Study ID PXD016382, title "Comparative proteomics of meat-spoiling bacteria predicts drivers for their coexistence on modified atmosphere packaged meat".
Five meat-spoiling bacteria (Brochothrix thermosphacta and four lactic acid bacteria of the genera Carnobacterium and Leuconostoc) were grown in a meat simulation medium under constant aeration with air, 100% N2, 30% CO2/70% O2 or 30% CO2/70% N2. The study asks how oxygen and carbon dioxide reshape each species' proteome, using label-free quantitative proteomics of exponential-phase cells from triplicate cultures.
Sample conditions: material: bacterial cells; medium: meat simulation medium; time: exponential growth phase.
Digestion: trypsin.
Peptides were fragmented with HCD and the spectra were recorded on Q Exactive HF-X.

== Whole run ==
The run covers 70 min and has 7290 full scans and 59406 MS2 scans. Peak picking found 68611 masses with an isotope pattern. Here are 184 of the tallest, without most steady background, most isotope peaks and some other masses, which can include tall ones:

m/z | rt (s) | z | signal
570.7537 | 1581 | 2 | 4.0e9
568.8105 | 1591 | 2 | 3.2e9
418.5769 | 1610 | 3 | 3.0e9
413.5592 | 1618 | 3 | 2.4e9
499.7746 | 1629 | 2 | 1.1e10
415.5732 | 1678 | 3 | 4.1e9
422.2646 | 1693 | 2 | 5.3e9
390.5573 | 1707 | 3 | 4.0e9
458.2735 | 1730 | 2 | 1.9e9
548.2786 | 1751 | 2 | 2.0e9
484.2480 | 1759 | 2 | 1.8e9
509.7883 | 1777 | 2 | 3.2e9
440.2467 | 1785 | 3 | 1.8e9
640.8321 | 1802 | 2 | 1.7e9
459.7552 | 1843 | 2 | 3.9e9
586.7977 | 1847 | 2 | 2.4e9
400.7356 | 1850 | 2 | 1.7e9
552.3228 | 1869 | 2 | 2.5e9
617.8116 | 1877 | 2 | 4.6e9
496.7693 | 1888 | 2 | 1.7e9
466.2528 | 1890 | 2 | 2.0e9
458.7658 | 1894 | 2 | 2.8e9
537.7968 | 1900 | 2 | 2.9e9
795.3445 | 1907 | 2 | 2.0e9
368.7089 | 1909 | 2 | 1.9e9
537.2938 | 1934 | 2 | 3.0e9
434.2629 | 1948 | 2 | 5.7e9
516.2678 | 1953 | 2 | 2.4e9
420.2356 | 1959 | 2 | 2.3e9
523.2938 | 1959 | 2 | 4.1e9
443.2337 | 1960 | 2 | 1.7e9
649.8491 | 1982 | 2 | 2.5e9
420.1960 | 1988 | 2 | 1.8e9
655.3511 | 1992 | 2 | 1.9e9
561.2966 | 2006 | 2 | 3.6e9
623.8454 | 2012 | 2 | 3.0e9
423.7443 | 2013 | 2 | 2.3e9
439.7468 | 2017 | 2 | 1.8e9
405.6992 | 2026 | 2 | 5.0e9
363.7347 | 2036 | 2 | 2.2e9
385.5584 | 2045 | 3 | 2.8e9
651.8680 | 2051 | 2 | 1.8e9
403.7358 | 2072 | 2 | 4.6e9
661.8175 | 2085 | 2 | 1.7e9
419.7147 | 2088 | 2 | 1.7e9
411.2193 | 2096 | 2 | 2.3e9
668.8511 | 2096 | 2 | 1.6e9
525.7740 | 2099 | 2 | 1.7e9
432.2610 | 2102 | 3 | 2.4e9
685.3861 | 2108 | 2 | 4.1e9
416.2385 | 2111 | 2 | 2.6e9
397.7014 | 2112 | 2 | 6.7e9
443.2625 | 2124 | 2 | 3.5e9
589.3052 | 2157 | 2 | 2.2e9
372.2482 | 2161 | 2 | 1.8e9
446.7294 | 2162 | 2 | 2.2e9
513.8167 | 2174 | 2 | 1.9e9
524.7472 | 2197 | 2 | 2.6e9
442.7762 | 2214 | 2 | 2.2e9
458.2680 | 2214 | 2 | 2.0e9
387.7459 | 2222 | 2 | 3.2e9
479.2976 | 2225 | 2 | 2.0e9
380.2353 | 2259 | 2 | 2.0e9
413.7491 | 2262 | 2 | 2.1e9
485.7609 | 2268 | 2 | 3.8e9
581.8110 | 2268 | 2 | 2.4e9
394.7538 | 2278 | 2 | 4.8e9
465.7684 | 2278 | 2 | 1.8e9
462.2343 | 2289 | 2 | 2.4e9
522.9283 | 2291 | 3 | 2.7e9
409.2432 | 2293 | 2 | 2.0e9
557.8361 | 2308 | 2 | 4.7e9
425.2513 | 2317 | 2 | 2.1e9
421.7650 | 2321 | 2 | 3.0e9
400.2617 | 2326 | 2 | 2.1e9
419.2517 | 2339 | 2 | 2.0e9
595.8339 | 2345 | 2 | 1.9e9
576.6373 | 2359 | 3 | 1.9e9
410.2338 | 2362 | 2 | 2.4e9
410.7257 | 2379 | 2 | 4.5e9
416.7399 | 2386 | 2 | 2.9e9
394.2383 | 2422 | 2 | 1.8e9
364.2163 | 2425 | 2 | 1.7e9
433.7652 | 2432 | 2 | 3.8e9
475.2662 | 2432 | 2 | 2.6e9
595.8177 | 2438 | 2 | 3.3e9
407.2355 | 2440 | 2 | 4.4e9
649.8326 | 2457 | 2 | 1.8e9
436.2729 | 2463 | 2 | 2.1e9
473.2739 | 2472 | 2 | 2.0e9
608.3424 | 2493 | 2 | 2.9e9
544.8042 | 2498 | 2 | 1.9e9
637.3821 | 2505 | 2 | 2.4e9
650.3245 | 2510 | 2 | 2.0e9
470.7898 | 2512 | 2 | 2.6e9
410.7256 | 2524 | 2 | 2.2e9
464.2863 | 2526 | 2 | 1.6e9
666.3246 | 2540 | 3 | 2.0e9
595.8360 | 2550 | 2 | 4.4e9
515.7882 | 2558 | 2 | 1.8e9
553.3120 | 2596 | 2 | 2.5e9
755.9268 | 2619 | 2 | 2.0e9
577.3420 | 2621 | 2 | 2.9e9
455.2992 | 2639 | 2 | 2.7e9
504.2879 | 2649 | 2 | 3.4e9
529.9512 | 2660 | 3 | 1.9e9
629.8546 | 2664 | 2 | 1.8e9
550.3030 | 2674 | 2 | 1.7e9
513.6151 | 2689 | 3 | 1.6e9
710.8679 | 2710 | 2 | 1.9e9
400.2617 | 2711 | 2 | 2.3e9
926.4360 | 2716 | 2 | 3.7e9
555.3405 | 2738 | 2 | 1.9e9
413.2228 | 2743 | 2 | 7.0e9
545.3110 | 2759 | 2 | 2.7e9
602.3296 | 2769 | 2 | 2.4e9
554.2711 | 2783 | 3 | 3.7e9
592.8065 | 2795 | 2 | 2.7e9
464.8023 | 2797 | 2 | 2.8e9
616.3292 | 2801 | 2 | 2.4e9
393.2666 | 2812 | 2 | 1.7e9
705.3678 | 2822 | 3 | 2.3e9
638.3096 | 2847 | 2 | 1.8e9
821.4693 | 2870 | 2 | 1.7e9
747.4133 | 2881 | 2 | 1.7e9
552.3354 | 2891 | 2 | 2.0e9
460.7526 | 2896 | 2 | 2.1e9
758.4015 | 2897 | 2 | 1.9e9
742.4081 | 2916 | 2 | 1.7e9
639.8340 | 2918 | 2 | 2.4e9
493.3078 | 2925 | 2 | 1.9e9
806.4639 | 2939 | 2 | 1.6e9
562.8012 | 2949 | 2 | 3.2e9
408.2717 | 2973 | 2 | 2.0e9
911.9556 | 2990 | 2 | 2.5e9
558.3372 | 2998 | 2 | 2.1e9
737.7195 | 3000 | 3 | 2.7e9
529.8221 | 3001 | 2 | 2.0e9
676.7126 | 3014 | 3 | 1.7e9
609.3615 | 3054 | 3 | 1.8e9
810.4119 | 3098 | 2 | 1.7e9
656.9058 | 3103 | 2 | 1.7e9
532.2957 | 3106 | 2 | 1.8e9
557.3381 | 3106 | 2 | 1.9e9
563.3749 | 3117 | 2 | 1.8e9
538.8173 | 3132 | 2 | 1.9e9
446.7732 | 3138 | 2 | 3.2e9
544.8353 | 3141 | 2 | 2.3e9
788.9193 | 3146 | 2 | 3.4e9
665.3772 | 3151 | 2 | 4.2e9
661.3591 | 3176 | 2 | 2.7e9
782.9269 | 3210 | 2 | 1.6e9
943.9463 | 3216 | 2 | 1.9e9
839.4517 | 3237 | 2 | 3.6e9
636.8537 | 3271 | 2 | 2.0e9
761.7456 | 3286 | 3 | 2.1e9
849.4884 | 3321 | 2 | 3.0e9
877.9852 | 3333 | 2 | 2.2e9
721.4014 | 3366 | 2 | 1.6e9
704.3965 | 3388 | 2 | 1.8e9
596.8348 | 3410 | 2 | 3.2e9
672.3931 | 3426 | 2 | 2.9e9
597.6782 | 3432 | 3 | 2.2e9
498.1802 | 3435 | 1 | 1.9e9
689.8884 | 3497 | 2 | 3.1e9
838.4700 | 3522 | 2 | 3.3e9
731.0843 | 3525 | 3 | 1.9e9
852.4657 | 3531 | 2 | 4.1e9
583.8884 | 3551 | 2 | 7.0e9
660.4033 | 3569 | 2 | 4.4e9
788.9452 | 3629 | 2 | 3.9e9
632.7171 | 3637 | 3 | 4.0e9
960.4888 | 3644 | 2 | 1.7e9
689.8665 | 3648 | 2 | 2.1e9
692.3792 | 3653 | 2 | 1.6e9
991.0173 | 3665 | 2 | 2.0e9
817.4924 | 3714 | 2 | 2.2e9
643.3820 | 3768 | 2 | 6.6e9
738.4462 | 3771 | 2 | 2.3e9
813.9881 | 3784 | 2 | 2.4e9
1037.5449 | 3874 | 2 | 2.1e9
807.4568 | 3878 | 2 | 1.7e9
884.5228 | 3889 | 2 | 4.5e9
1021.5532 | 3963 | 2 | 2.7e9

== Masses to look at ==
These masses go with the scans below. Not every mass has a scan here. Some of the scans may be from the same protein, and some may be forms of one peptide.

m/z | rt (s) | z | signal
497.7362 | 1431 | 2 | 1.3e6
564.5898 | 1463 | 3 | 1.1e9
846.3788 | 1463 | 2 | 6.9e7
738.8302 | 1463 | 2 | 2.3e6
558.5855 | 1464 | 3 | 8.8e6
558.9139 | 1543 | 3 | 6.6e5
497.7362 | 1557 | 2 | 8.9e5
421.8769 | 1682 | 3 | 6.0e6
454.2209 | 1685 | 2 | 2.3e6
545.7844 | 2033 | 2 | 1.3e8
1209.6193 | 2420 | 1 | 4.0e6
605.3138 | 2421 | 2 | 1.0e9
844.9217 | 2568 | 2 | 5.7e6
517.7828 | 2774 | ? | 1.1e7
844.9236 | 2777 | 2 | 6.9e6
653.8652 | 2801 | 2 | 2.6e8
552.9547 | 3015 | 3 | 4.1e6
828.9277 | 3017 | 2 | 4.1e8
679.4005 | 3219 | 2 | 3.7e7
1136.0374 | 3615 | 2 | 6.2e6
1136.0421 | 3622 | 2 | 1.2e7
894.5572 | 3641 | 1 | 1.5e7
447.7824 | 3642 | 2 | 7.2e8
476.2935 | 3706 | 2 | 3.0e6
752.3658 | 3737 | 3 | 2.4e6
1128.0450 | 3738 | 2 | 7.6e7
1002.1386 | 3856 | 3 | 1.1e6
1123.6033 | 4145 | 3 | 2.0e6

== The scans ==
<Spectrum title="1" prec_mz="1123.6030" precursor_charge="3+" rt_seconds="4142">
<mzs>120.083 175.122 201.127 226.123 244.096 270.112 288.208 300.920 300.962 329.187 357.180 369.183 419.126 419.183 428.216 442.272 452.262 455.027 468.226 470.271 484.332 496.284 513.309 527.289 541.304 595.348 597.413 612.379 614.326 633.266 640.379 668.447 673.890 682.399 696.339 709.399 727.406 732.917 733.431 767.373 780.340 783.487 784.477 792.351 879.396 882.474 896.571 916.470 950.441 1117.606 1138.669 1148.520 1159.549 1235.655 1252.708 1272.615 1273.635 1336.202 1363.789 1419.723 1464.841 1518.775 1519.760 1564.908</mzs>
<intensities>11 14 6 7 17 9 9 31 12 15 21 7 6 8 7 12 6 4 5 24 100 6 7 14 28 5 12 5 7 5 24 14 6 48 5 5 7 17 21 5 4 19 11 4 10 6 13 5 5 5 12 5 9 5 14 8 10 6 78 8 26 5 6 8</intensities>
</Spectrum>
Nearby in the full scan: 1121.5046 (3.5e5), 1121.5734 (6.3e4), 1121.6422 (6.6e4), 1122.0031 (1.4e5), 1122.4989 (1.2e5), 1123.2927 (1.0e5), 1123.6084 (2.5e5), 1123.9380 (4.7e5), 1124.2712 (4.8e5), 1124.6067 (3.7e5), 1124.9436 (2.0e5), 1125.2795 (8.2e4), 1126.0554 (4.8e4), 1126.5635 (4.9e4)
Assigned peaks:
mz,ion
175.122,y1
288.208,y2
484.332,y4
597.413,y5
668.447,y6
783.487,y7
896.571,y8
1138.669,y10
1363.789,y12
682.399,y12^2
1464.841,y13
732.917,y13^2
244.096,b3
357.180,b4
470.271,b5
541.304,b6
640.379,b7
727.406,b8
1159.549,b12
1272.615,b13
1419.723,b14
1518.775,b15
673.890,y12-NH3^2
452.262,b5-H2O
709.399,b8-H2O
329.187,a4
442.272,a5
513.309,a6
612.379,a7
1117.606,precursor-H2O^3
201.127,int TV
226.123,int PQ
468.226,int PQNQ
696.339,int PQNQLD
120.083,immonium F
Suggested sequence: AGDLIAVSGMEDIFVGETVTPQNQLDALPVLR - almost certain

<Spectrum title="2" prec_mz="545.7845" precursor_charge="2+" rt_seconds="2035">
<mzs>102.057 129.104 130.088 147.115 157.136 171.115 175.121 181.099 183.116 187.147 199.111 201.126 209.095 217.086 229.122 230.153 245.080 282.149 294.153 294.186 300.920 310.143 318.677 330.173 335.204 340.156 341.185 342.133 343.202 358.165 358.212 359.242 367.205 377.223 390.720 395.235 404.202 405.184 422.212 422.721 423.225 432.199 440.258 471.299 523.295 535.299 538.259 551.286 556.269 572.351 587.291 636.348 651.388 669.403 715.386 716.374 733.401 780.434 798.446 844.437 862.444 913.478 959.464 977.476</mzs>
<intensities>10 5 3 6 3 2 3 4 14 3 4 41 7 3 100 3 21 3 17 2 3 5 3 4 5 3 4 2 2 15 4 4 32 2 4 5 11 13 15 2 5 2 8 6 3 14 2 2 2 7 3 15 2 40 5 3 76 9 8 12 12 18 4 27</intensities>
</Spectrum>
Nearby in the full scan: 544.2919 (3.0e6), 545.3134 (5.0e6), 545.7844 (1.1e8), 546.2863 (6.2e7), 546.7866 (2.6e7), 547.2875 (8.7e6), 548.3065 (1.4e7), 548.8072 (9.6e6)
Assigned peaks:
mz,ion
147.115,y1
294.153,y2
422.212,y3
535.299,y4
636.348,y5
318.677,y5^2
733.401,y6
367.205,y6^2
862.444,y7
977.476,y8
229.122,b2
358.165,b3
556.269,b5
129.104,y1-H2O
130.088,y1-NH3
230.153,y2-CH4SO
358.212,y3-CH4SO
404.202,y3-H2O
405.184,y3-NH3
471.299,y4-CH4SO
572.351,y5-CH4SO
669.403,y6-CH4SO
715.386,y6-H2O
716.374,y6-NH3
335.204,y6-CH4SO^2
798.446,y7-CH4SO
844.437,y7-H2O
422.721,y7-H2O^2
913.478,y8-CH4SO
959.464,y8-H2O
340.156,b3-H2O
538.259,b5-H2O
201.126,a2
330.173,a3
171.115,int PT-CO
181.099,int PT-H2O
199.111,int PT
217.086,int DE-CO
245.080,int DE
342.133,int DEP
343.202,int TLQ
440.258,int PTLQ
587.291,int PTLQM[Oxidation]
102.057,immonium E
Suggested sequence: IDEPTLQM[Oxidation]K - almost certain

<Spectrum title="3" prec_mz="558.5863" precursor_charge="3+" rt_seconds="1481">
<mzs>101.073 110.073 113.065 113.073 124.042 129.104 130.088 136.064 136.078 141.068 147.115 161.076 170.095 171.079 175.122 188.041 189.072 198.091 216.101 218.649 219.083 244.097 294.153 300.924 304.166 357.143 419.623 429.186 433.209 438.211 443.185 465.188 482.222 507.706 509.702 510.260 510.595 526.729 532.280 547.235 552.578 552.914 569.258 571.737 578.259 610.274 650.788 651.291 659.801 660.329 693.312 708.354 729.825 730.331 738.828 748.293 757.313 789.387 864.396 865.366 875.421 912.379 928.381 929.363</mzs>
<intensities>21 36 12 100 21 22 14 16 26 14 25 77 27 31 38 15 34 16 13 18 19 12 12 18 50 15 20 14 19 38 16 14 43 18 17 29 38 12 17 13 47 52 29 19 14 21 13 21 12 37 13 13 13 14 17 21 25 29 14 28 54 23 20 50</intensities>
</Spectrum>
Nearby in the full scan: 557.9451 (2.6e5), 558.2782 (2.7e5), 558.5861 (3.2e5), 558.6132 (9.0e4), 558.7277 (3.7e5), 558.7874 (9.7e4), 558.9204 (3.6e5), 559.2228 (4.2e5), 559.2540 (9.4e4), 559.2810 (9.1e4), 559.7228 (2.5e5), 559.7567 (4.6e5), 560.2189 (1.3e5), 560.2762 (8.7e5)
Assigned peaks:
mz,ion
175.122,y1
304.166,y2
433.209,y3
532.280,y4
789.387,y6
569.258,y9^2
650.788,y10^2
729.825,y12^2
216.101,b2
748.293,b7
443.185,b8^2
507.706,b9^2
571.737,b10^2
198.091,b2-H2O
357.143,b4-NH3
101.073,a1
552.578,precursor-H2O^3
552.914,precursor-NH3^3
110.073,immonium H
136.078,immonium Y
651.291,y10^2 iso1
730.331,y12^2 iso1
Suggested sequence: QSGTYND[Dehydrated]HEQVEER - more likely than not or QSGT[Dehydrated]YNDHEQVEER - less likely

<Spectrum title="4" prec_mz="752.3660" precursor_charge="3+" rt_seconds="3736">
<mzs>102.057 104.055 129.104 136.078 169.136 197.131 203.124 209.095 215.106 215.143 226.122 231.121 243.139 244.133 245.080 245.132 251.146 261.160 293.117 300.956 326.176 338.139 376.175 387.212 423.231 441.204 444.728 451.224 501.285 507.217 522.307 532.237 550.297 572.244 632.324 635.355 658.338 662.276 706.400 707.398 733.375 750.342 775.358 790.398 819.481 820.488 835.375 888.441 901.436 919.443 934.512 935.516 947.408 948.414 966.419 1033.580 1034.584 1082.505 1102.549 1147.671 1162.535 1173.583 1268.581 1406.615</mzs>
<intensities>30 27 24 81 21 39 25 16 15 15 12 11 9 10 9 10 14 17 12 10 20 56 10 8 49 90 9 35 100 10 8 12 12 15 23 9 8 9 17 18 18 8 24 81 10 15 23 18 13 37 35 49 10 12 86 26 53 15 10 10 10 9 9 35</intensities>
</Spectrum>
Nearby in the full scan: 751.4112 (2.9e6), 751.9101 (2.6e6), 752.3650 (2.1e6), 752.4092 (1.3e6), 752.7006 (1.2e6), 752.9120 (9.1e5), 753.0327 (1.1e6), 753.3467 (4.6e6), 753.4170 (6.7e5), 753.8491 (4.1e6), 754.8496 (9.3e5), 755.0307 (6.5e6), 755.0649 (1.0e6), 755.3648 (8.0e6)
Assigned peaks:
mz,ion
501.285,y4
251.146,y4^2
632.324,y5
733.375,y6
790.398,y7
919.443,y8
1082.505,y9
1268.581,y11
231.121,b2
662.276,b6
775.358,b7
888.441,b8
1102.549,b10
1173.583,b11
901.436,y8-H2O
451.224,y8-H2O^2
203.124,a2
387.212,int C[Carbamidomethyl]LI
102.057,immonium E
104.055,immonium M
136.078,immonium Y
Suggested sequence: MVDGVC[Carbamidomethyl]LIVDAYEGTMPQTR - almost certain
Probably co-isolated: EPEIVDLANFLNK/2 at m/z 751.41, with y2 261.160, y6 706.400, y7 819.481, y8 934.512, y9 1033.580

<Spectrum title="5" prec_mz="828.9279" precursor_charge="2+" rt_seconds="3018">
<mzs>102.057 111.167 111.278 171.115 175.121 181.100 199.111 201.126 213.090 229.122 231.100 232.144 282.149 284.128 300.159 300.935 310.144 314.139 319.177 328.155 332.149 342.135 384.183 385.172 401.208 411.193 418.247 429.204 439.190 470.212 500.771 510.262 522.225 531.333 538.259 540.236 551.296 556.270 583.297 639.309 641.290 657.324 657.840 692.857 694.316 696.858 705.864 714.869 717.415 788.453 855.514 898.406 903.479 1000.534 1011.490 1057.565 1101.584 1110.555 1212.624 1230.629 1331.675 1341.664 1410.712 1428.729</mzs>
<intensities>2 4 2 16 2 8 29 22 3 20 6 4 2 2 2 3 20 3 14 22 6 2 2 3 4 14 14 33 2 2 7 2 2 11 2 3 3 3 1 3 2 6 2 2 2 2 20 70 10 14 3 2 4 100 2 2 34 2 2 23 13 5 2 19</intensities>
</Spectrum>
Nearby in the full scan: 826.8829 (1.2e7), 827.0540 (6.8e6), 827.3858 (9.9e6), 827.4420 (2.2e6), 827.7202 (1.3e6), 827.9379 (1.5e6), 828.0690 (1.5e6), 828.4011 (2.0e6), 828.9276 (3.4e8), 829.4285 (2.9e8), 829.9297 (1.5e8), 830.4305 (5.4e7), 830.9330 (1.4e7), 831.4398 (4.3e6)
Assigned peaks:
mz,ion
175.121,y1
232.144,y2
319.177,y3
418.247,y4
531.333,y5
717.415,y6
788.453,y7
903.479,y8
1000.534,y9
500.771,y9^2
1101.584,y10
551.296,y10^2
1230.629,y11
1331.675,y12
1428.729,y13
714.869,y13^2
229.122,b2
556.270,b5
657.324,b6
1212.624,y11-H2O
1410.712,y13-H2O
705.864,y13-H2O^2
538.259,b5-H2O
639.309,b6-H2O
201.126,a2
171.115,int PT-CO
181.100,int PT-H2O
199.111,int PT
213.090,int PD
231.100,int TE
284.128,int PDA
310.144,int EPT-H2O
314.139,int TPD
328.155,int EPT
332.149,int TET
429.204,int PTET
470.212,int PDAW
583.297,int PDAWI
641.290,int PTETPD
102.057,immonium E
Suggested sequence: VEPTETPDAWIVSGR - almost certain

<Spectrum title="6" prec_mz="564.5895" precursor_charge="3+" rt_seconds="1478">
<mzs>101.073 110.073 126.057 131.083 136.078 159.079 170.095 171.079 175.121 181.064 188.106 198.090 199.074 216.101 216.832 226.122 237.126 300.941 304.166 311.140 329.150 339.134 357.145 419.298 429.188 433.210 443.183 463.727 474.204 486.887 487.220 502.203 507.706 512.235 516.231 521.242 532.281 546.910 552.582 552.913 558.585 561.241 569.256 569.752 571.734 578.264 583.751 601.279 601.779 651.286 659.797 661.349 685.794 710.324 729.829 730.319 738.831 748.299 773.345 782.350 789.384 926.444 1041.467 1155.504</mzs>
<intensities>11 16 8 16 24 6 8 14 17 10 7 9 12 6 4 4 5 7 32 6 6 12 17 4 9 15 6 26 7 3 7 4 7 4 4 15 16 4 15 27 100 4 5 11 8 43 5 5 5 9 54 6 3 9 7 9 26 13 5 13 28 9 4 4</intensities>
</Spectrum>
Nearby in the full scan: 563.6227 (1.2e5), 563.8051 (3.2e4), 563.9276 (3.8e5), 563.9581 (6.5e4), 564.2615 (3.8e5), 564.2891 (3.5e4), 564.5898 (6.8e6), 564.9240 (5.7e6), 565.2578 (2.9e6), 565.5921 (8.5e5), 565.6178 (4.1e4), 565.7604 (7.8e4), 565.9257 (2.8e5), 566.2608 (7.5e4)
Assigned peaks:
mz,ion
175.121,y1
304.166,y2
433.210,y3
532.281,y4
789.384,y6
926.444,y7
463.727,y7^2
1041.467,y8
521.242,y8^2
578.264,y9^2
659.797,y10^2
710.324,y11^2
738.831,y12^2
782.350,y13^2
216.101,b2
651.286,b6
512.235,y8-H2O^2
569.256,y9-H2O^2
569.752,y9-NH3^2
729.829,y12-H2O^2
730.319,y12-NH3^2
773.345,y13-H2O^2
198.090,b2-H2O
199.074,b2-NH3
357.145,b4-NH3
748.299,b7-H2O
443.183,b8-H2O^2
507.706,b9-H2O^2
571.734,b10-H2O^2
685.794,b12-H2O^2
101.073,a1
188.106,a2
558.585,precursor-H2O^3
131.083,int GT-CO
159.079,int GT
110.073,immonium H
136.078,immonium Y
Suggested sequence: QSGTYNDHEQVEER - almost certain

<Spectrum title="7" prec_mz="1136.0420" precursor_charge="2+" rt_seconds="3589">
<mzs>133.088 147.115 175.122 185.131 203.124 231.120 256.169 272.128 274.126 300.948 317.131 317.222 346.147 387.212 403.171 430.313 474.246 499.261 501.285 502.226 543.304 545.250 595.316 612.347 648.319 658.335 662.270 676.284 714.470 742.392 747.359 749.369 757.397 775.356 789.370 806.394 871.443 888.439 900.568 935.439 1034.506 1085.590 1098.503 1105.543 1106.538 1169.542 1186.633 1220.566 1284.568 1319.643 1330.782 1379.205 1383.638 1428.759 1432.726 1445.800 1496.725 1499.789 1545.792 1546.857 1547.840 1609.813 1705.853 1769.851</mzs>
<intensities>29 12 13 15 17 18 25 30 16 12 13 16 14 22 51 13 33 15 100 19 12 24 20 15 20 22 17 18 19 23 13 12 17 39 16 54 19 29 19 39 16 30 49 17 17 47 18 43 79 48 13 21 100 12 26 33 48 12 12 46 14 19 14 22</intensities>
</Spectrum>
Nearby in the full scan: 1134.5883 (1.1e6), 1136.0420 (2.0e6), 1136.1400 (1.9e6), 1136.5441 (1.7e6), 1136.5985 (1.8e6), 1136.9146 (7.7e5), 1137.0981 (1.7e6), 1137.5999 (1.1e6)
Against scan 4, this peptide measures about 15.99 Da heavier. Recurring here: that scan's b2, b6, b7, b8 and y4. Moved by the same mass: that scan's y5 to 648.319, y6 to 749.369, y7 to 806.394, y8 to 935.439, y9 to 1098.503.
Assigned peaks:
mz,ion
175.122,y1
501.285,y4
648.319,y5
749.369,y6
806.394,y7
935.439,y8
1098.503,y9
1169.542,y10
1284.568,y11
1383.638,y12
1496.725,y13
1609.813,y14
1769.851,y15
231.120,b2
346.147,b3
403.171,b4
662.270,b6
775.356,b7
888.439,b8
742.392,y7-CH4SO
789.370,y7-NH3
871.443,y8-CH4SO
1034.506,y9-CH4SO
1105.543,y10-CH4SO
1220.566,y11-CH4SO
1319.643,y12-CH4SO
1432.726,y13-CH4SO
1705.853,y15-CH4SO
203.124,a2
747.359,a7
272.128,int VDG
274.126,int C[Carbamidomethyl]L
317.131,int GVC[Carbamidomethyl]
387.212,int C[Carbamidomethyl]LI
1106.538,y10-CH4SO iso1
Suggested sequence: MVDGVC[Carbamidomethyl]LIVDAYEGTM[Oxidation]PQTR - almost certain
Probably co-isolated: IAALNELTNSETLSVGQVLAVK/2 at m/z 1135.65, with y1 147.115, b2 185.131, b3 256.169, y3 317.222, b6 612.347, y9 900.568, y13 1330.782

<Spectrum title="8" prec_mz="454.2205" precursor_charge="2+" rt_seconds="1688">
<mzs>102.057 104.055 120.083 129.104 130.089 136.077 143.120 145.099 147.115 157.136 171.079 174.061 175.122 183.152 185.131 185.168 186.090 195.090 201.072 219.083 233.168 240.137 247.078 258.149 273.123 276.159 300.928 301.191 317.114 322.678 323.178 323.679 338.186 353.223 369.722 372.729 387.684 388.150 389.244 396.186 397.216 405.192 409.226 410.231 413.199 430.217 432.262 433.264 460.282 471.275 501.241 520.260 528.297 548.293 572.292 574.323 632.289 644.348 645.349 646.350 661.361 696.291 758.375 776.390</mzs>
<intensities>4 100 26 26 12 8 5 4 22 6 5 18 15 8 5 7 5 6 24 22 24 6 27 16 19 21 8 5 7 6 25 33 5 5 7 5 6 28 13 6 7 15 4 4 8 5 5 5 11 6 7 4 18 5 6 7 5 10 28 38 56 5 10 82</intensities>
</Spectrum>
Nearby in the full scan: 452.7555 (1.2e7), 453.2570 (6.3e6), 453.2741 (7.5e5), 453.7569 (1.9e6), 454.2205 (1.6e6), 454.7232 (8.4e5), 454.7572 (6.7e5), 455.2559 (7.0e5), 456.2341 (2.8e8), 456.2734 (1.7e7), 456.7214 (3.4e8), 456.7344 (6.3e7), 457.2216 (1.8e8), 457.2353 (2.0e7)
Assigned peaks:
mz,ion
147.115,y1
276.159,y2
389.244,y3
460.282,y4
574.323,y5
661.361,y6
776.390,y7
247.078,b2
129.104,y1-H2O
130.089,y1-NH3
258.149,y2-H2O
758.375,y7-H2O
219.083,a2
157.136,int AI-CO
185.131,int AI
186.090,int NA
273.123,int SNA
317.114,int DSN
388.150,int DSNA
102.057,immonium E
104.055,immonium M
Suggested sequence: MDSNAIEK - almost certain

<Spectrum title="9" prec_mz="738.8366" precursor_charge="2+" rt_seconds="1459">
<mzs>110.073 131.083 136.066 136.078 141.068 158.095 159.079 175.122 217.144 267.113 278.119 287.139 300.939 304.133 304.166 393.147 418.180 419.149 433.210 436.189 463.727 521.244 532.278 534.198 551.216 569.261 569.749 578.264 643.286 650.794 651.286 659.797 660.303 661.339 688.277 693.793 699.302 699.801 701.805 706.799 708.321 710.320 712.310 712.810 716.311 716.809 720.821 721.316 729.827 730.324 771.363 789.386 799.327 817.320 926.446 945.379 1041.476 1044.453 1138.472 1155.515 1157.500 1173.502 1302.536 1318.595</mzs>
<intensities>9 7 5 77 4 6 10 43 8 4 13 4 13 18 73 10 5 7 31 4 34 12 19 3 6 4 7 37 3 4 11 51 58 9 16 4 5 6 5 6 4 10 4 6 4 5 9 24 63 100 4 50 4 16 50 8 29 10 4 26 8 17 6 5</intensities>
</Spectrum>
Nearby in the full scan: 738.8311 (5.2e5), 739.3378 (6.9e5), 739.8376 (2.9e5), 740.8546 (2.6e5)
Against scan 6, the neutral mass is about 215.09 Da lighter. The two peak together, so the shorter may have broken off the longer in the ion source. The peaks in common include that scan's y6, y7, y7^2, y8, y8^2, y9^2, y10^2 and y11^2. Moved by the same mass: that scan's b6 to 436.189 (b4 here).
Assigned peaks:
mz,ion
175.122,y1
304.166,y2
433.210,y3
532.278,y4
789.386,y6
926.446,y7
463.727,y7^2
1041.476,y8
521.244,y8^2
1155.515,y9
578.264,y9^2
1318.595,y10
659.797,y10^2
710.320,y11^2
159.079,b2
436.189,b4
551.216,b5
688.277,b6
817.320,b7
945.379,b8
1044.453,b9
1173.502,b10
1302.536,b11
158.095,y1-NH3
287.139,y2-NH3
569.261,y9-H2O^2
569.749,y9-NH3^2
650.794,y10-H2O^2
651.286,y10-NH3^2
701.805,y11-NH3^2
141.068,b2-H2O
304.133,b3-H2O
418.180,b4-H2O
131.083,a2
729.827,precursor-H2O^2
730.324,precursor-NH3^2
267.113,int HE
278.119,int YN
393.147,int YND
110.073,immonium H
136.078,immonium Y
660.303,y10^2 iso1
Suggested sequence: GTYNDHEQVEER - almost certain

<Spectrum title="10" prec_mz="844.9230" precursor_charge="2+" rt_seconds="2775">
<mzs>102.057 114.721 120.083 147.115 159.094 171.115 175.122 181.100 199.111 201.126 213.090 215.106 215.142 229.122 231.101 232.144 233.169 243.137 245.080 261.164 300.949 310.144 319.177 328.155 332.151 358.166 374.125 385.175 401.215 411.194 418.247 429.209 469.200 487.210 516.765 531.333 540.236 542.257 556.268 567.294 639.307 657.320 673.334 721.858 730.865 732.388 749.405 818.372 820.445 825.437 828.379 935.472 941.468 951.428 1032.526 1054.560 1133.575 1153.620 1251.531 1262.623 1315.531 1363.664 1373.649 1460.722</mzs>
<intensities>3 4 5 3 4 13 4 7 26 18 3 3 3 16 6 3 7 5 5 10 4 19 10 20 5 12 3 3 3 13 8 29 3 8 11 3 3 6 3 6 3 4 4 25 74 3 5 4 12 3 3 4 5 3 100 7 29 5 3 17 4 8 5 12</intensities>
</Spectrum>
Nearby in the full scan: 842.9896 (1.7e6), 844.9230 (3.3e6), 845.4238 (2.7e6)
Relative to scan 5, the neutral mass is about 31.99 Da heavier. Recurring here: that scan's b2, b5, b6, y1, y2, y3, y4 and y5. Moved by the same mass, divided by the ion's charge: scan 5's y6 to 749.405, y7 to 820.445, y8 to 935.472, y9 to 1032.526, y9^2 to 516.765.
Assigned peaks:
mz,ion
175.122,y1
232.144,y2
319.177,y3
418.247,y4
531.333,y5
749.405,y6
820.445,y7
935.472,y8
1032.526,y9
516.765,y9^2
1133.575,y10
567.294,y10^2
1262.623,y11
1363.664,y12
1460.722,y13
730.865,y13^2
229.122,b2
556.268,b5
657.320,b6
673.334,y12-H2O^2
721.858,y13-H2O^2
639.307,b6-H2O
201.126,a2
171.115,int PT-CO
181.100,int PT-H2O
199.111,int PT
213.090,int PD
231.101,int TE
310.144,int EPT-H2O
328.155,int EPT
332.151,int TET
385.175,int TPDA
102.057,immonium E
159.094,immonium W
Suggested sequence: VEPTETPDAW[Dioxidation]IVSGR - highly likely

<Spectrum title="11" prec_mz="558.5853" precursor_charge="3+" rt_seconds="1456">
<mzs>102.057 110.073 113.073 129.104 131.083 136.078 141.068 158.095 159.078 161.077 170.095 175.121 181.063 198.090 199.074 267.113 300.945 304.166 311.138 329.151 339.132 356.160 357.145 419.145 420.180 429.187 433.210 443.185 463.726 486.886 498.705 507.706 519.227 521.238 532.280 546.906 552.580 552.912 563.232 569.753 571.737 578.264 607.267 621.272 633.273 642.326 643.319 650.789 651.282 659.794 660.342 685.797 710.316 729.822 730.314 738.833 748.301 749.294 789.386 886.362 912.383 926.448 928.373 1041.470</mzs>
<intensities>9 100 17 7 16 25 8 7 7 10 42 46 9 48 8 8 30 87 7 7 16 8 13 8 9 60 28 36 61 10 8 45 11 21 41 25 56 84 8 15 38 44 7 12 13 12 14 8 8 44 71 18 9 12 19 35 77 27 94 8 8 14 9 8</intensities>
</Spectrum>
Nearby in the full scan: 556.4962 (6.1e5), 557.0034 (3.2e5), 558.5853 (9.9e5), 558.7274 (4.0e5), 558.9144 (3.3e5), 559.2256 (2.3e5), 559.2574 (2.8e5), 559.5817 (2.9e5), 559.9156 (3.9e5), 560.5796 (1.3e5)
Relative to scan 6, the neutral mass is about 18.01 Da lighter. The peaks in common include scan 6's y7, y7^2, y8, y8^2, y9^2, y10^2, y11^2 and y12^2. Shifted by that mass: that scan's b2 to 198.090, b6 to 633.273.
Assigned peaks:
mz,ion
175.121,y1
304.166,y2
433.210,y3
532.280,y4
660.342,y5
789.386,y6
926.448,y7
463.726,y7^2
1041.470,y8
521.238,y8^2
578.264,y9^2
659.794,y10^2
710.316,y11^2
738.833,y12^2
198.090,b2
356.160,b4
519.227,b5
633.273,b6
748.301,b7
443.185,b8^2
507.706,b9^2
571.737,b10^2
621.272,b11^2
685.797,b12^2
158.095,y1-NH3
642.326,y5-H2O
643.319,y5-NH3
569.753,y9-NH3^2
650.789,y10-H2O^2
651.282,y10-NH3^2
729.822,y12-H2O^2
730.314,y12-NH3^2
181.063,b2-NH3
339.132,b4-NH3
498.705,b9-H2O^2
170.095,a2
552.580,precursor-H2O^3
552.912,precursor-NH3^3
131.083,int GT-CO
141.068,int GT-H2O
159.078,int GT
267.113,int HE
102.057,immonium E
110.073,immonium H
136.078,immonium Y
Suggested sequence: QS[Dehydrated]GTYNDHEQVEER - about even or QSGT[Dehydrated]YNDHEQVEER - less likely

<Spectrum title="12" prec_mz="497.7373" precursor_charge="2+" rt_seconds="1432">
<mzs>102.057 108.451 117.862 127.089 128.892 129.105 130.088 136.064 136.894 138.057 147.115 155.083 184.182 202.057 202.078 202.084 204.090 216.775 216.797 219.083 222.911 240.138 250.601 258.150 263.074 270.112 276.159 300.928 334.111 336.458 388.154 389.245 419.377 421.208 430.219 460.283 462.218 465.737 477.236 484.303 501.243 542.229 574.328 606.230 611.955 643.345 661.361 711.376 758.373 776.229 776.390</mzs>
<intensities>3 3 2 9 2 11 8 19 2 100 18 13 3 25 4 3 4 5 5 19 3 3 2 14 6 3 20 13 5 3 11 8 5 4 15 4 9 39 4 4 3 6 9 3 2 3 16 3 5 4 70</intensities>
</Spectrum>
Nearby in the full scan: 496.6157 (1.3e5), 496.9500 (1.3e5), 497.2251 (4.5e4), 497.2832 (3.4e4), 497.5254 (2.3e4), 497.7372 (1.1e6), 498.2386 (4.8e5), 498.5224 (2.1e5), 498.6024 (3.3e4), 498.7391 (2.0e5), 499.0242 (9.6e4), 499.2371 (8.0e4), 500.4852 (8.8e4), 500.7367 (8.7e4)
Against scan 8, this peptide measures about 87.03 Da heavier. Recurring here: that scan's y1, y2, y3, y4, y5, y6 and y7. Shifted by that mass: scan 8's b2 to 334.111 (b3 here).
Assigned peaks:
mz,ion
147.115,y1
276.159,y2
389.245,y3
460.283,y4
574.328,y5
661.361,y6
776.390,y7
462.218,y8^2
219.083,b2
334.111,b3
606.230,b6
129.105,y1-H2O
130.088,y1-NH3
258.150,y2-H2O
643.345,y6-H2O
758.373,y7-H2O
430.219,y8-CH4SO^2
155.083,b2-CH4SO
270.112,b3-CH4SO
542.229,b6-CH4SO
465.737,precursor-CH4SO^2
388.154,int DSNA
102.057,immonium E
Suggested sequence: AM[Oxidation]DSNAIEK - almost certain

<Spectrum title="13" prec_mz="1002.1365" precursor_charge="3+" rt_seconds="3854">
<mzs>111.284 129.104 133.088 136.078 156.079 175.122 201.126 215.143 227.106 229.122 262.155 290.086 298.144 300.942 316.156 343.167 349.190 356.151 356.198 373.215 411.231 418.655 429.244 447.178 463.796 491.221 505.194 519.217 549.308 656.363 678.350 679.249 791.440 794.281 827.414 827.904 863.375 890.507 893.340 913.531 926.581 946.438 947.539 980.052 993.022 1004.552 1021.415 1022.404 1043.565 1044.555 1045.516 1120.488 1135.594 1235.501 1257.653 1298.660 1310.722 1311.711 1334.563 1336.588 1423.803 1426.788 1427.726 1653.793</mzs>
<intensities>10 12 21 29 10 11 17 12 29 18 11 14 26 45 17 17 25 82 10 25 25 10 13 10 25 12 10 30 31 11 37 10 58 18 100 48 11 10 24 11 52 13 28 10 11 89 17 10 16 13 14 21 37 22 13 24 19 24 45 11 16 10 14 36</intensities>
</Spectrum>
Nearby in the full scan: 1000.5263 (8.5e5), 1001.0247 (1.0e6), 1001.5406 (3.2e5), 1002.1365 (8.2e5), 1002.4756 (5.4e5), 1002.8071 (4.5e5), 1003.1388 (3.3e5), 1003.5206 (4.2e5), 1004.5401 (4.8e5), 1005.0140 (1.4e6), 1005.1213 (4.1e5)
Assigned peaks:
mz,ion
175.122,y1
262.155,y2
349.190,y3
549.308,y5
678.350,y6
791.440,y7
890.507,y8
947.539,y9
1004.552,y10
1135.594,y11
1298.660,y12
1427.726,y13
290.086,b2
679.249,b5
794.281,b6
893.340,b7
1021.415,b8
1120.488,b9
1235.501,b10
1334.563,b11
343.167,int DVQ
429.244,int VIES
519.217,int EPYE
136.078,immonium Y
Suggested sequence: C[Carbamidomethyl]EPYEDVQVDVP[Oxidation]EEYMGGVIESLSSR at M+1 - highly likely

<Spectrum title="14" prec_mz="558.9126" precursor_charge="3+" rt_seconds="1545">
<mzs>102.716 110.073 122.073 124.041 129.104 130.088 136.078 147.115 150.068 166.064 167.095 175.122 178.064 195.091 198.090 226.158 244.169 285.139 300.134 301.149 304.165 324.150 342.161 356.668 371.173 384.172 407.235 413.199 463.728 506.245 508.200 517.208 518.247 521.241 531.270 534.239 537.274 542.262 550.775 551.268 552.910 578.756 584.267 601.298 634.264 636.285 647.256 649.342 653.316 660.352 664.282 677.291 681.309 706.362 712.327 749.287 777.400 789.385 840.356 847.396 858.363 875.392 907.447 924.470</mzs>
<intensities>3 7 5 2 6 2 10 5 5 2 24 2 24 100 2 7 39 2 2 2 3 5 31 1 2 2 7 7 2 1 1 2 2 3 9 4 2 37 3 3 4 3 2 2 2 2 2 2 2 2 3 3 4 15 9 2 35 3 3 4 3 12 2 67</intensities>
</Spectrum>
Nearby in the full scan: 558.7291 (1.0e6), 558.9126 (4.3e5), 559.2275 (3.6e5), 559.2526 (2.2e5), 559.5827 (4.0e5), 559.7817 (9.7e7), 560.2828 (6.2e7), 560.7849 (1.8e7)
Relative to scan 6, the neutral mass is about 17.03 Da lighter. Recurring here: scan 6's y1, y2, y6, y7^2 and y8^2. Shifted by that mass: that scan's b6 to 634.264.
Assigned peaks:
mz,ion
175.122,y1
304.165,y2
789.385,y6
463.728,y7^2
521.241,y8^2
634.264,b6
749.287,b7
508.200,b9^2
552.910,precursor-H2O^3
110.073,immonium H
136.078,immonium Y
Suggested sequence: [Gln->pyro-Glu]-QSGTYNDHEQVEER - highly likely
Probably co-isolated: GHFAGNQYPK/2 at m/z 559.78, with y1 147.115, b2 195.091, y2 244.169, b3 342.161, y3 407.235, b4 413.199, b6 584.267, y5 649.342, y6 706.362, b7 712.327, y7 777.400, b8 875.392, y8 924.470

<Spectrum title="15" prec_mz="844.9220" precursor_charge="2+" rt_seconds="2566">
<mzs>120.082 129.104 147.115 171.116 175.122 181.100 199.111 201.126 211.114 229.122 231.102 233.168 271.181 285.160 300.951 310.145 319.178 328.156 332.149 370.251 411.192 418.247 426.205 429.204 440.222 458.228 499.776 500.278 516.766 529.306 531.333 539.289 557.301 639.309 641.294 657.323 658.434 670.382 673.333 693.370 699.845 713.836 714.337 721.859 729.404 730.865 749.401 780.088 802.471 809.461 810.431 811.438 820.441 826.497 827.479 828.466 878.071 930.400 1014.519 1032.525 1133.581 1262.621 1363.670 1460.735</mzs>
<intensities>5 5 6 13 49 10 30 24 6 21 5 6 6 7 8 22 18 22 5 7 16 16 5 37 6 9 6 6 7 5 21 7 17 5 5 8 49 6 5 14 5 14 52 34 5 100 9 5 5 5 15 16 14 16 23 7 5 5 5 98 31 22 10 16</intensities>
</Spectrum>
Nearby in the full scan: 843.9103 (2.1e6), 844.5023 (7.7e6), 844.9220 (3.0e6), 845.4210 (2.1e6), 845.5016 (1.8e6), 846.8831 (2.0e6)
Same precursor as scan 10, but 3 min earlier. The peaks in common include that scan's y7, y9, y9^2, y10, y11, y12, y13 and y13^2.
Assigned peaks:
mz,ion
175.122,y1
319.178,y3
418.247,y4
531.333,y5
749.401,y6
820.441,y7
1032.525,y9
516.766,y9^2
1133.581,y10
1262.621,y11
1363.670,y12
1460.735,y13
730.865,y13^2
229.122,b2
657.323,b6
1014.519,y9-H2O
673.333,y12-H2O^2
721.859,y13-H2O^2
211.114,b2-H2O
639.309,b6-H2O
201.126,a2
171.116,int PT-CO
181.100,int PT-H2O
199.111,int PT
231.102,int TE
310.145,int EPT-H2O
328.156,int EPT
332.149,int TET
429.204,int PTET
Suggested sequence: VEPTETPDAW[Dioxidation]IVSGR - highly likely

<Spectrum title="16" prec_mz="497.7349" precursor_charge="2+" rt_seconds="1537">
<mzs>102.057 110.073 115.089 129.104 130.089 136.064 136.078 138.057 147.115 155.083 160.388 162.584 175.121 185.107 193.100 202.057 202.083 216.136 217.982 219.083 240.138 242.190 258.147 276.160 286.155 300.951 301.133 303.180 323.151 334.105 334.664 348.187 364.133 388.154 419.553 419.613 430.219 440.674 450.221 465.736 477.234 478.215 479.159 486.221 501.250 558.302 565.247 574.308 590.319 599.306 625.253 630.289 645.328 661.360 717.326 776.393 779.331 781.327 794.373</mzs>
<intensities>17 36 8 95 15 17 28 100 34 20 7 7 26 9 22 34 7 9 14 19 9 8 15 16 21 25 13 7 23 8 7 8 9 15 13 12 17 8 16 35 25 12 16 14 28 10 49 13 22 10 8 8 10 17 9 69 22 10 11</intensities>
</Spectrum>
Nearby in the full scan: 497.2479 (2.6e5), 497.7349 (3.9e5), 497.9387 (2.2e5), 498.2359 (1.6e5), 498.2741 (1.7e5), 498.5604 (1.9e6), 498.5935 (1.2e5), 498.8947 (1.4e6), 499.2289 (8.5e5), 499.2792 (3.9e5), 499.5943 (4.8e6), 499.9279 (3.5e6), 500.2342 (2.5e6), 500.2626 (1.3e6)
Same precursor as scan 12, but 2 min later. Recurring here: scan 12's b2, b3, y1, y2, y6 and y7.
Assigned peaks:
mz,ion
147.115,y1
276.160,y2
661.360,y6
776.393,y7
219.083,b2
334.105,b3
129.104,y1-H2O
130.089,y1-NH3
258.147,y2-H2O
155.083,b2-CH4SO
465.736,precursor-CH4SO^2
102.057,immonium E
Suggested sequence: AM[Oxidation]DSNAIEK - almost certain

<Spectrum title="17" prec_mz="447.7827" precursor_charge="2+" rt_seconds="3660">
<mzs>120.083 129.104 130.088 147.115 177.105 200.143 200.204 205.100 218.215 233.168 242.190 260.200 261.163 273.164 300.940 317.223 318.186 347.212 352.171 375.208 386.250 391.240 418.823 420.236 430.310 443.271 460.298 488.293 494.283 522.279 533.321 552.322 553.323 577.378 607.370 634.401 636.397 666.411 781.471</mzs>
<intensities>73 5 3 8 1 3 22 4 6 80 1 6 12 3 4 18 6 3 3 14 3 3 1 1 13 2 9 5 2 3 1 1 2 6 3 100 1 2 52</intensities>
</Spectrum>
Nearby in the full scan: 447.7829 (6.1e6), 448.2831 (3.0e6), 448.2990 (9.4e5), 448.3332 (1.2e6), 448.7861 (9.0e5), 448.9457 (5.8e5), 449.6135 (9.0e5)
Assigned peaks:
mz,ion
147.115,y1
260.200,y2
317.223,y3
430.310,y4
577.378,y5
634.401,y6
781.471,y7
391.240,y7^2
261.163,b2
318.186,b3
129.104,y1-H2O
130.088,y1-NH3
242.190,y2-H2O
233.168,a2
177.105,int FG-CO
205.100,int FG
352.171,int FGF
375.208,int GFLG
120.083,immonium F
Suggested sequence: LFGFLGLK - almost certain

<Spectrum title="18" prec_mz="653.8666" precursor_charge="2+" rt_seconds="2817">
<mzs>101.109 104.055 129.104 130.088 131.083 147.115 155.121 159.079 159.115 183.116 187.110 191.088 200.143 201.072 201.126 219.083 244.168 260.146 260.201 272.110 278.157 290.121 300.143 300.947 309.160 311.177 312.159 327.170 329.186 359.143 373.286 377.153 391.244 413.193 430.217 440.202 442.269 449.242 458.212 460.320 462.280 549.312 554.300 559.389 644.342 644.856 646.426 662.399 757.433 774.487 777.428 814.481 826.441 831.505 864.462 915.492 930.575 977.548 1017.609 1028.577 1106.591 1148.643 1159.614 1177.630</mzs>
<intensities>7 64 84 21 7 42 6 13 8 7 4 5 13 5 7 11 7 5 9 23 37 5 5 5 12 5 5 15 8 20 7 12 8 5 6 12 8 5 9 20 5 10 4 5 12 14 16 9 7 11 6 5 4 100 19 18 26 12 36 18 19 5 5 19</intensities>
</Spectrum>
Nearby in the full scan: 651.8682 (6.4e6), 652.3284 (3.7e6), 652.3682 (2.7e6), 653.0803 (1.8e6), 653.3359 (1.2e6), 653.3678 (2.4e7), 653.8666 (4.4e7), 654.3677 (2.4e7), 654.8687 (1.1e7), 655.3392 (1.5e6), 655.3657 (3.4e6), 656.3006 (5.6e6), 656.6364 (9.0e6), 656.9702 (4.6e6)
Assigned peaks:
mz,ion
147.115,y1
260.201,y2
373.286,y3
460.320,y4
559.389,y5
646.426,y6
774.487,y7
831.505,y8
930.575,y9
1017.609,y10
1148.643,y11
159.079,b2
290.121,b3
377.153,b4
129.104,y1-H2O
130.088,y1-NH3
814.481,y8-NH3
272.110,b3-H2O
359.143,b4-H2O
458.212,b5-H2O
131.083,a2
644.856,precursor-H2O^2
159.115,int SV-CO
183.116,int SL-H2O
187.110,int SV
191.088,int MS-CO
201.072,int MS-H2O
201.126,int SL
219.083,int MS
101.109,immonium K
104.055,immonium M
Suggested sequence: GTMSVGQSVSLIK - almost certain

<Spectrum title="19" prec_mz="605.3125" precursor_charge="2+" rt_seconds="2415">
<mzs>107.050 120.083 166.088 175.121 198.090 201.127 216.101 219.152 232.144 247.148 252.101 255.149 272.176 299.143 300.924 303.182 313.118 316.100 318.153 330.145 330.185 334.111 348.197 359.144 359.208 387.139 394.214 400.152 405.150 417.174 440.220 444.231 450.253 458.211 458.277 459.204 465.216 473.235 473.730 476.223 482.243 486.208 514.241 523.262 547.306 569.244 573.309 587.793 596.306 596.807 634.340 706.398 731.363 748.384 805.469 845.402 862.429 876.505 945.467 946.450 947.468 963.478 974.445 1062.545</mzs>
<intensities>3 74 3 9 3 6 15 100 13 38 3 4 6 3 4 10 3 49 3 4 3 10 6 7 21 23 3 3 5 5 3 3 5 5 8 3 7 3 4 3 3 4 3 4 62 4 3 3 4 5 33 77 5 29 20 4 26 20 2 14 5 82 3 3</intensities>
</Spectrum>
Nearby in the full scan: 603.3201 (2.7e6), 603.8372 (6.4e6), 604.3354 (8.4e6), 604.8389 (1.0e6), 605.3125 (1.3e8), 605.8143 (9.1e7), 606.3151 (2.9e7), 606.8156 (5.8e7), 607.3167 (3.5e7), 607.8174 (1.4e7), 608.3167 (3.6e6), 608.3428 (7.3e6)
Assigned peaks:
mz,ion
175.121,y1
232.144,y2
303.182,y3
450.253,y4
547.306,y5
634.340,y6
748.384,y7
862.429,y8
963.478,y9
482.243,y9^2
1062.545,y10
247.148,b2
348.197,b3
731.363,y7-NH3
845.402,y8-NH3
945.467,y9-H2O
946.450,y9-NH3
473.235,y9-H2O^2
473.730,y9-NH3^2
523.262,y10-NH3^2
330.185,b3-H2O
444.231,b4-H2O
219.152,a2
596.306,precursor-H2O^2
198.090,int TN-H2O
201.127,int VT
216.101,int TN
330.145,int TNN
120.083,immonium F
596.807,precursor-H2O^2 iso1
Suggested sequence: FVTNNSPFAGR - almost certain

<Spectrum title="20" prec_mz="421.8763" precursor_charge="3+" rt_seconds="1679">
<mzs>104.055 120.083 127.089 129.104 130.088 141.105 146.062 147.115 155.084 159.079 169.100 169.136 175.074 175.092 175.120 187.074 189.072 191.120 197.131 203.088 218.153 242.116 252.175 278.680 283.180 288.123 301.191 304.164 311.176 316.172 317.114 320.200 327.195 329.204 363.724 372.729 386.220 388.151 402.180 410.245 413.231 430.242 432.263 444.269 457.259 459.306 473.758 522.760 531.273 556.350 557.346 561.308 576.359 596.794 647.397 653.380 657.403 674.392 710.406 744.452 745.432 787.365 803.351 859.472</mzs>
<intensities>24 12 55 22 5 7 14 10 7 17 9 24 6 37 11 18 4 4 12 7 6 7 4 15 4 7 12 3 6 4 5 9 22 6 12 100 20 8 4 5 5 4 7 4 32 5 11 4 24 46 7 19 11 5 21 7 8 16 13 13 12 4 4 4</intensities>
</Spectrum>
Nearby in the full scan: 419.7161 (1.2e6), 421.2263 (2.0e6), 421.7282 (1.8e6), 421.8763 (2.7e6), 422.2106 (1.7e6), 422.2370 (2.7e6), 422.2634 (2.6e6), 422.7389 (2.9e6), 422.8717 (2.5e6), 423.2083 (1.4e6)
Assigned peaks:
mz,ion
175.120,y1
304.164,y2
432.263,y3
561.308,y4
674.392,y5
745.432,y6
859.472,y7
430.242,y7^2
473.758,y8^2
531.273,y9^2
596.794,y10^2
203.088,b2
522.760,y9-NH3^2
175.092,a2
317.114,int DSN
388.151,int DSNA
104.055,immonium M
Suggested sequence: AMDSNAIEKER - almost certain
Probably co-isolated: VPAFKPGK/2 at m/z 422.26, with y1 147.115, b2 197.131, y3 301.191, y5 576.359, y6 647.397, y7 744.452

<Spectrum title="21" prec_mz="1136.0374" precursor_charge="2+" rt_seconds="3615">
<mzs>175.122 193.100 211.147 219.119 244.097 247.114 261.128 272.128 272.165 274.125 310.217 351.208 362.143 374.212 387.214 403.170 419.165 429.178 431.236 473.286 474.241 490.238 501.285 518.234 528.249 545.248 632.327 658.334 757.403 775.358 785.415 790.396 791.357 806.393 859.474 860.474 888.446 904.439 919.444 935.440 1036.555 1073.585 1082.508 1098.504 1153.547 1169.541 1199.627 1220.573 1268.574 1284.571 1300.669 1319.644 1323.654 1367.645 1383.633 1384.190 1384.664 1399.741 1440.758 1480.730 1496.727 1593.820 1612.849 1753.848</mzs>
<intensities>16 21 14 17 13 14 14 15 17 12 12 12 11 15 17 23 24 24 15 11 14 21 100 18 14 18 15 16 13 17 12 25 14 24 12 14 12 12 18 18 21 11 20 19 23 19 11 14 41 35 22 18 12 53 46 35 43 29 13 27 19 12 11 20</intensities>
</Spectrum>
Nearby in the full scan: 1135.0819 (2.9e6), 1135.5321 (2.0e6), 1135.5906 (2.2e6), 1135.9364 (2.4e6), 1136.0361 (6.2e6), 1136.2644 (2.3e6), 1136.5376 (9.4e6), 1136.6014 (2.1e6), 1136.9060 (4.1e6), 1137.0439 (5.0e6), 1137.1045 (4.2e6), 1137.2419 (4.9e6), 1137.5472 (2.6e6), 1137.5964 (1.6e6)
Against scan 4, this peptide measures about 15.98 Da heavier. The peaks in common include scan 4's y4, y5, y7, y8, y9 and y11. Moved by the same mass: scan 4's b7 to 791.357, b8 to 904.439.
Assigned peaks:
mz,ion
175.122,y1
501.285,y4
632.327,y5
790.396,y7
919.444,y8
1082.508,y9
1153.547,y10
1268.574,y11
1367.645,y12
1480.730,y13
1593.820,y14
1753.848,y15
247.114,b2
362.143,b3
419.165,b4
518.234,b5
791.357,b7
904.439,b8
219.119,a2
490.238,a5
272.128,int VDG
387.214,int C[Carbamidomethyl]LI
Suggested sequence: M[Oxidation]VDGVC[Carbamidomethyl]LIVDAYEGTMPQTR - highly likely

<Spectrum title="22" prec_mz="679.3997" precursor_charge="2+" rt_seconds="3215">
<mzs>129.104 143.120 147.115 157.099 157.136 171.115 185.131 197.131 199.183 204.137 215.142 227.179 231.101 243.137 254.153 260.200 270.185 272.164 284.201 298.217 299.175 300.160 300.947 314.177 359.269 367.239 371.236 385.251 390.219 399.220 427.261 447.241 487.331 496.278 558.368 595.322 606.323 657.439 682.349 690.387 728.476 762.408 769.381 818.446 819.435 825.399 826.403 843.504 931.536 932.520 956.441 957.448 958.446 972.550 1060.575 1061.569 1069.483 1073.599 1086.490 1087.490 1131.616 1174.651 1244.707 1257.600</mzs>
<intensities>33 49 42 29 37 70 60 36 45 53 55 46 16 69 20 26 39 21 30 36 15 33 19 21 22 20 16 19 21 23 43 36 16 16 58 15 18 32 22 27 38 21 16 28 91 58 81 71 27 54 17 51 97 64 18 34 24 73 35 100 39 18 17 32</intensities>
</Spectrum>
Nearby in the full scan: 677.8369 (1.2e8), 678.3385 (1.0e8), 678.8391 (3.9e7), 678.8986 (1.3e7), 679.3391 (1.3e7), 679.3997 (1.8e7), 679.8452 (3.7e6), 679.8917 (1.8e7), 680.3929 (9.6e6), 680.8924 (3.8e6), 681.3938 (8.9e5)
Assigned peaks:
mz,ion
690.387,y6
818.446,y7
931.536,y8
1060.575,y9
1131.616,y10
1244.707,y11
227.179,b2
298.217,b3
427.261,b4
199.183,a2
Suggested sequence: LLAELQTDVSLR - highly likely
Probably co-isolated: LGLTEDAVAQVIK/2 at m/z 678.89, with y1 147.115, b2 171.115, y2 260.200, b3 284.201, y3 359.269, b4 385.251, y4 487.331, y5 558.368, y6 657.439, y7 728.476, y8 843.504, y9 972.550, y10 1073.599

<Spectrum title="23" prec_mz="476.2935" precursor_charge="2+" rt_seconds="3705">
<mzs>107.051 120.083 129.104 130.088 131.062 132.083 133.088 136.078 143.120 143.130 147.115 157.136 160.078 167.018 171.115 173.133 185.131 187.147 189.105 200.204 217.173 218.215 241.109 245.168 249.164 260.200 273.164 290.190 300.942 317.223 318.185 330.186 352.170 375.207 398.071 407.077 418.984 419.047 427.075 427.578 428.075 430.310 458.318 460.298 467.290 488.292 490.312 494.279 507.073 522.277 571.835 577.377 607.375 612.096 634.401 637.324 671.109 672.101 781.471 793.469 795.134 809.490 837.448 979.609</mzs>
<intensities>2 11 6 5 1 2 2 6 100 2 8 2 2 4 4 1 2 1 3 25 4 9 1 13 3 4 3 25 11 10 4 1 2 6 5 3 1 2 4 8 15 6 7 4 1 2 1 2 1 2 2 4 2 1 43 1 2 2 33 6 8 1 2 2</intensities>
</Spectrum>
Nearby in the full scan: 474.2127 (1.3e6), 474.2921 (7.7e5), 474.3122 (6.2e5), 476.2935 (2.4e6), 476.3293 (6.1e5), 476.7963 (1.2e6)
Relative to scan 17, this peptide measures about 57.02 Da heavier. Shared peaks include that scan's y1, y2, y3, y4, y5, y6 and y7. Shifted by that mass: that scan's b2 to 318.185, b3 to 375.207.
Assigned peaks:
mz,ion
147.115,y1
260.200,y2
317.223,y3
430.310,y4
577.377,y5
634.401,y6
781.471,y7
171.115,b1
318.185,b2
375.207,b3
522.277,b4
129.104,y1-H2O
130.088,y1-NH3
143.120,a1
290.190,a2
494.279,a4
467.290,precursor-H2O^2
352.170,int FGF
120.083,immonium F
Suggested sequence: [Carbamidomethyl]-LFGFLGLK - highly likely

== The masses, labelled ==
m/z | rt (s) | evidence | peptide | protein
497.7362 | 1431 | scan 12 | AM[Oxidation]DSNAIEK | typA
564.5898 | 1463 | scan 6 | QSGTYNDHEQVEER | typA
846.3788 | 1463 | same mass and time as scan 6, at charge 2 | QSGTYNDHEQVEER | typA
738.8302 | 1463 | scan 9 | GTYNDHEQVEER | typA
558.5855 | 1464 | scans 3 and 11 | QSGTYND[Dehydrated]HEQVEER (site uncertain) | typA
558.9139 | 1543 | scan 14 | [Gln->pyro-Glu]-QSGTYNDHEQVEER | typA
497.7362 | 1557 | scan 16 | AM[Oxidation]DSNAIEK | typA
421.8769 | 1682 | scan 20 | AMDSNAIEKER | typA
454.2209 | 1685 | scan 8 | MDSNAIEK | typA
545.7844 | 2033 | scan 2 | IDEPTLQM[Oxidation]K | typA
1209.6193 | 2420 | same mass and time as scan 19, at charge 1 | FVTNNSPFAGR | typA
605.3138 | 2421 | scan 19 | FVTNNSPFAGR | typA
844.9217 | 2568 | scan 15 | VEPTETPDAW[Dioxidation]IVSGR | typA
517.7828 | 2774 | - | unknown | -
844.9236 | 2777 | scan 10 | VEPTETPDAW[Dioxidation]IVSGR | typA
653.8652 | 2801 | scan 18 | GTMSVGQSVSLIK | typA
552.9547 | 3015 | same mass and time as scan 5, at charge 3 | VEPTETPDAWIVSGR | typA
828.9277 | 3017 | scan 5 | VEPTETPDAWIVSGR | typA
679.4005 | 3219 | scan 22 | LLAELQTDVSLR | typA
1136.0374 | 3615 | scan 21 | M[Oxidation]VDGVC[Carbamidomethyl]LIVDAYEGTMPQTR | typA
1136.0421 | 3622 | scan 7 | MVDGVC[Carbamidomethyl]LIVDAYEGTM[Oxidation]PQTR | typA
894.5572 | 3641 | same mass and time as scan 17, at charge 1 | LFGFLGLK | typA
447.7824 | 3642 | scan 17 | LFGFLGLK | typA
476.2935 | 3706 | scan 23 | [Carbamidomethyl]-LFGFLGLK | typA
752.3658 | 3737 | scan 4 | MVDGVC[Carbamidomethyl]LIVDAYEGTMPQTR | typA
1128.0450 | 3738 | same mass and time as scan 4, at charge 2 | MVDGVC[Carbamidomethyl]LIVDAYEGTMPQTR | typA
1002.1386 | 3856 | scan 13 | C[Carbamidomethyl]EPYEDVQVDVP[Oxidation]EEYMGGVIESLSSR at M+1 | typA
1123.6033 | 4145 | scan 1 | AGDLIAVSGMEDIFVGETVTPQNQLDALPVLR | typA

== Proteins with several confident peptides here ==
- Scans 1, 2, 3, 4, 5, 6, 7, 8, 9, 10, 11, 12, 13, 14, 15, 16, 17, 18, 19, 20, 21, 22 and 23: 14 peptides of Large ribosomal subunit assembly factor BipA (typA, A0A1D2L7H3). These scans cover residues 30-54, 93-112, 233-245, 258-265, 274-325, 339-365 and 401-426 of its 609 residues.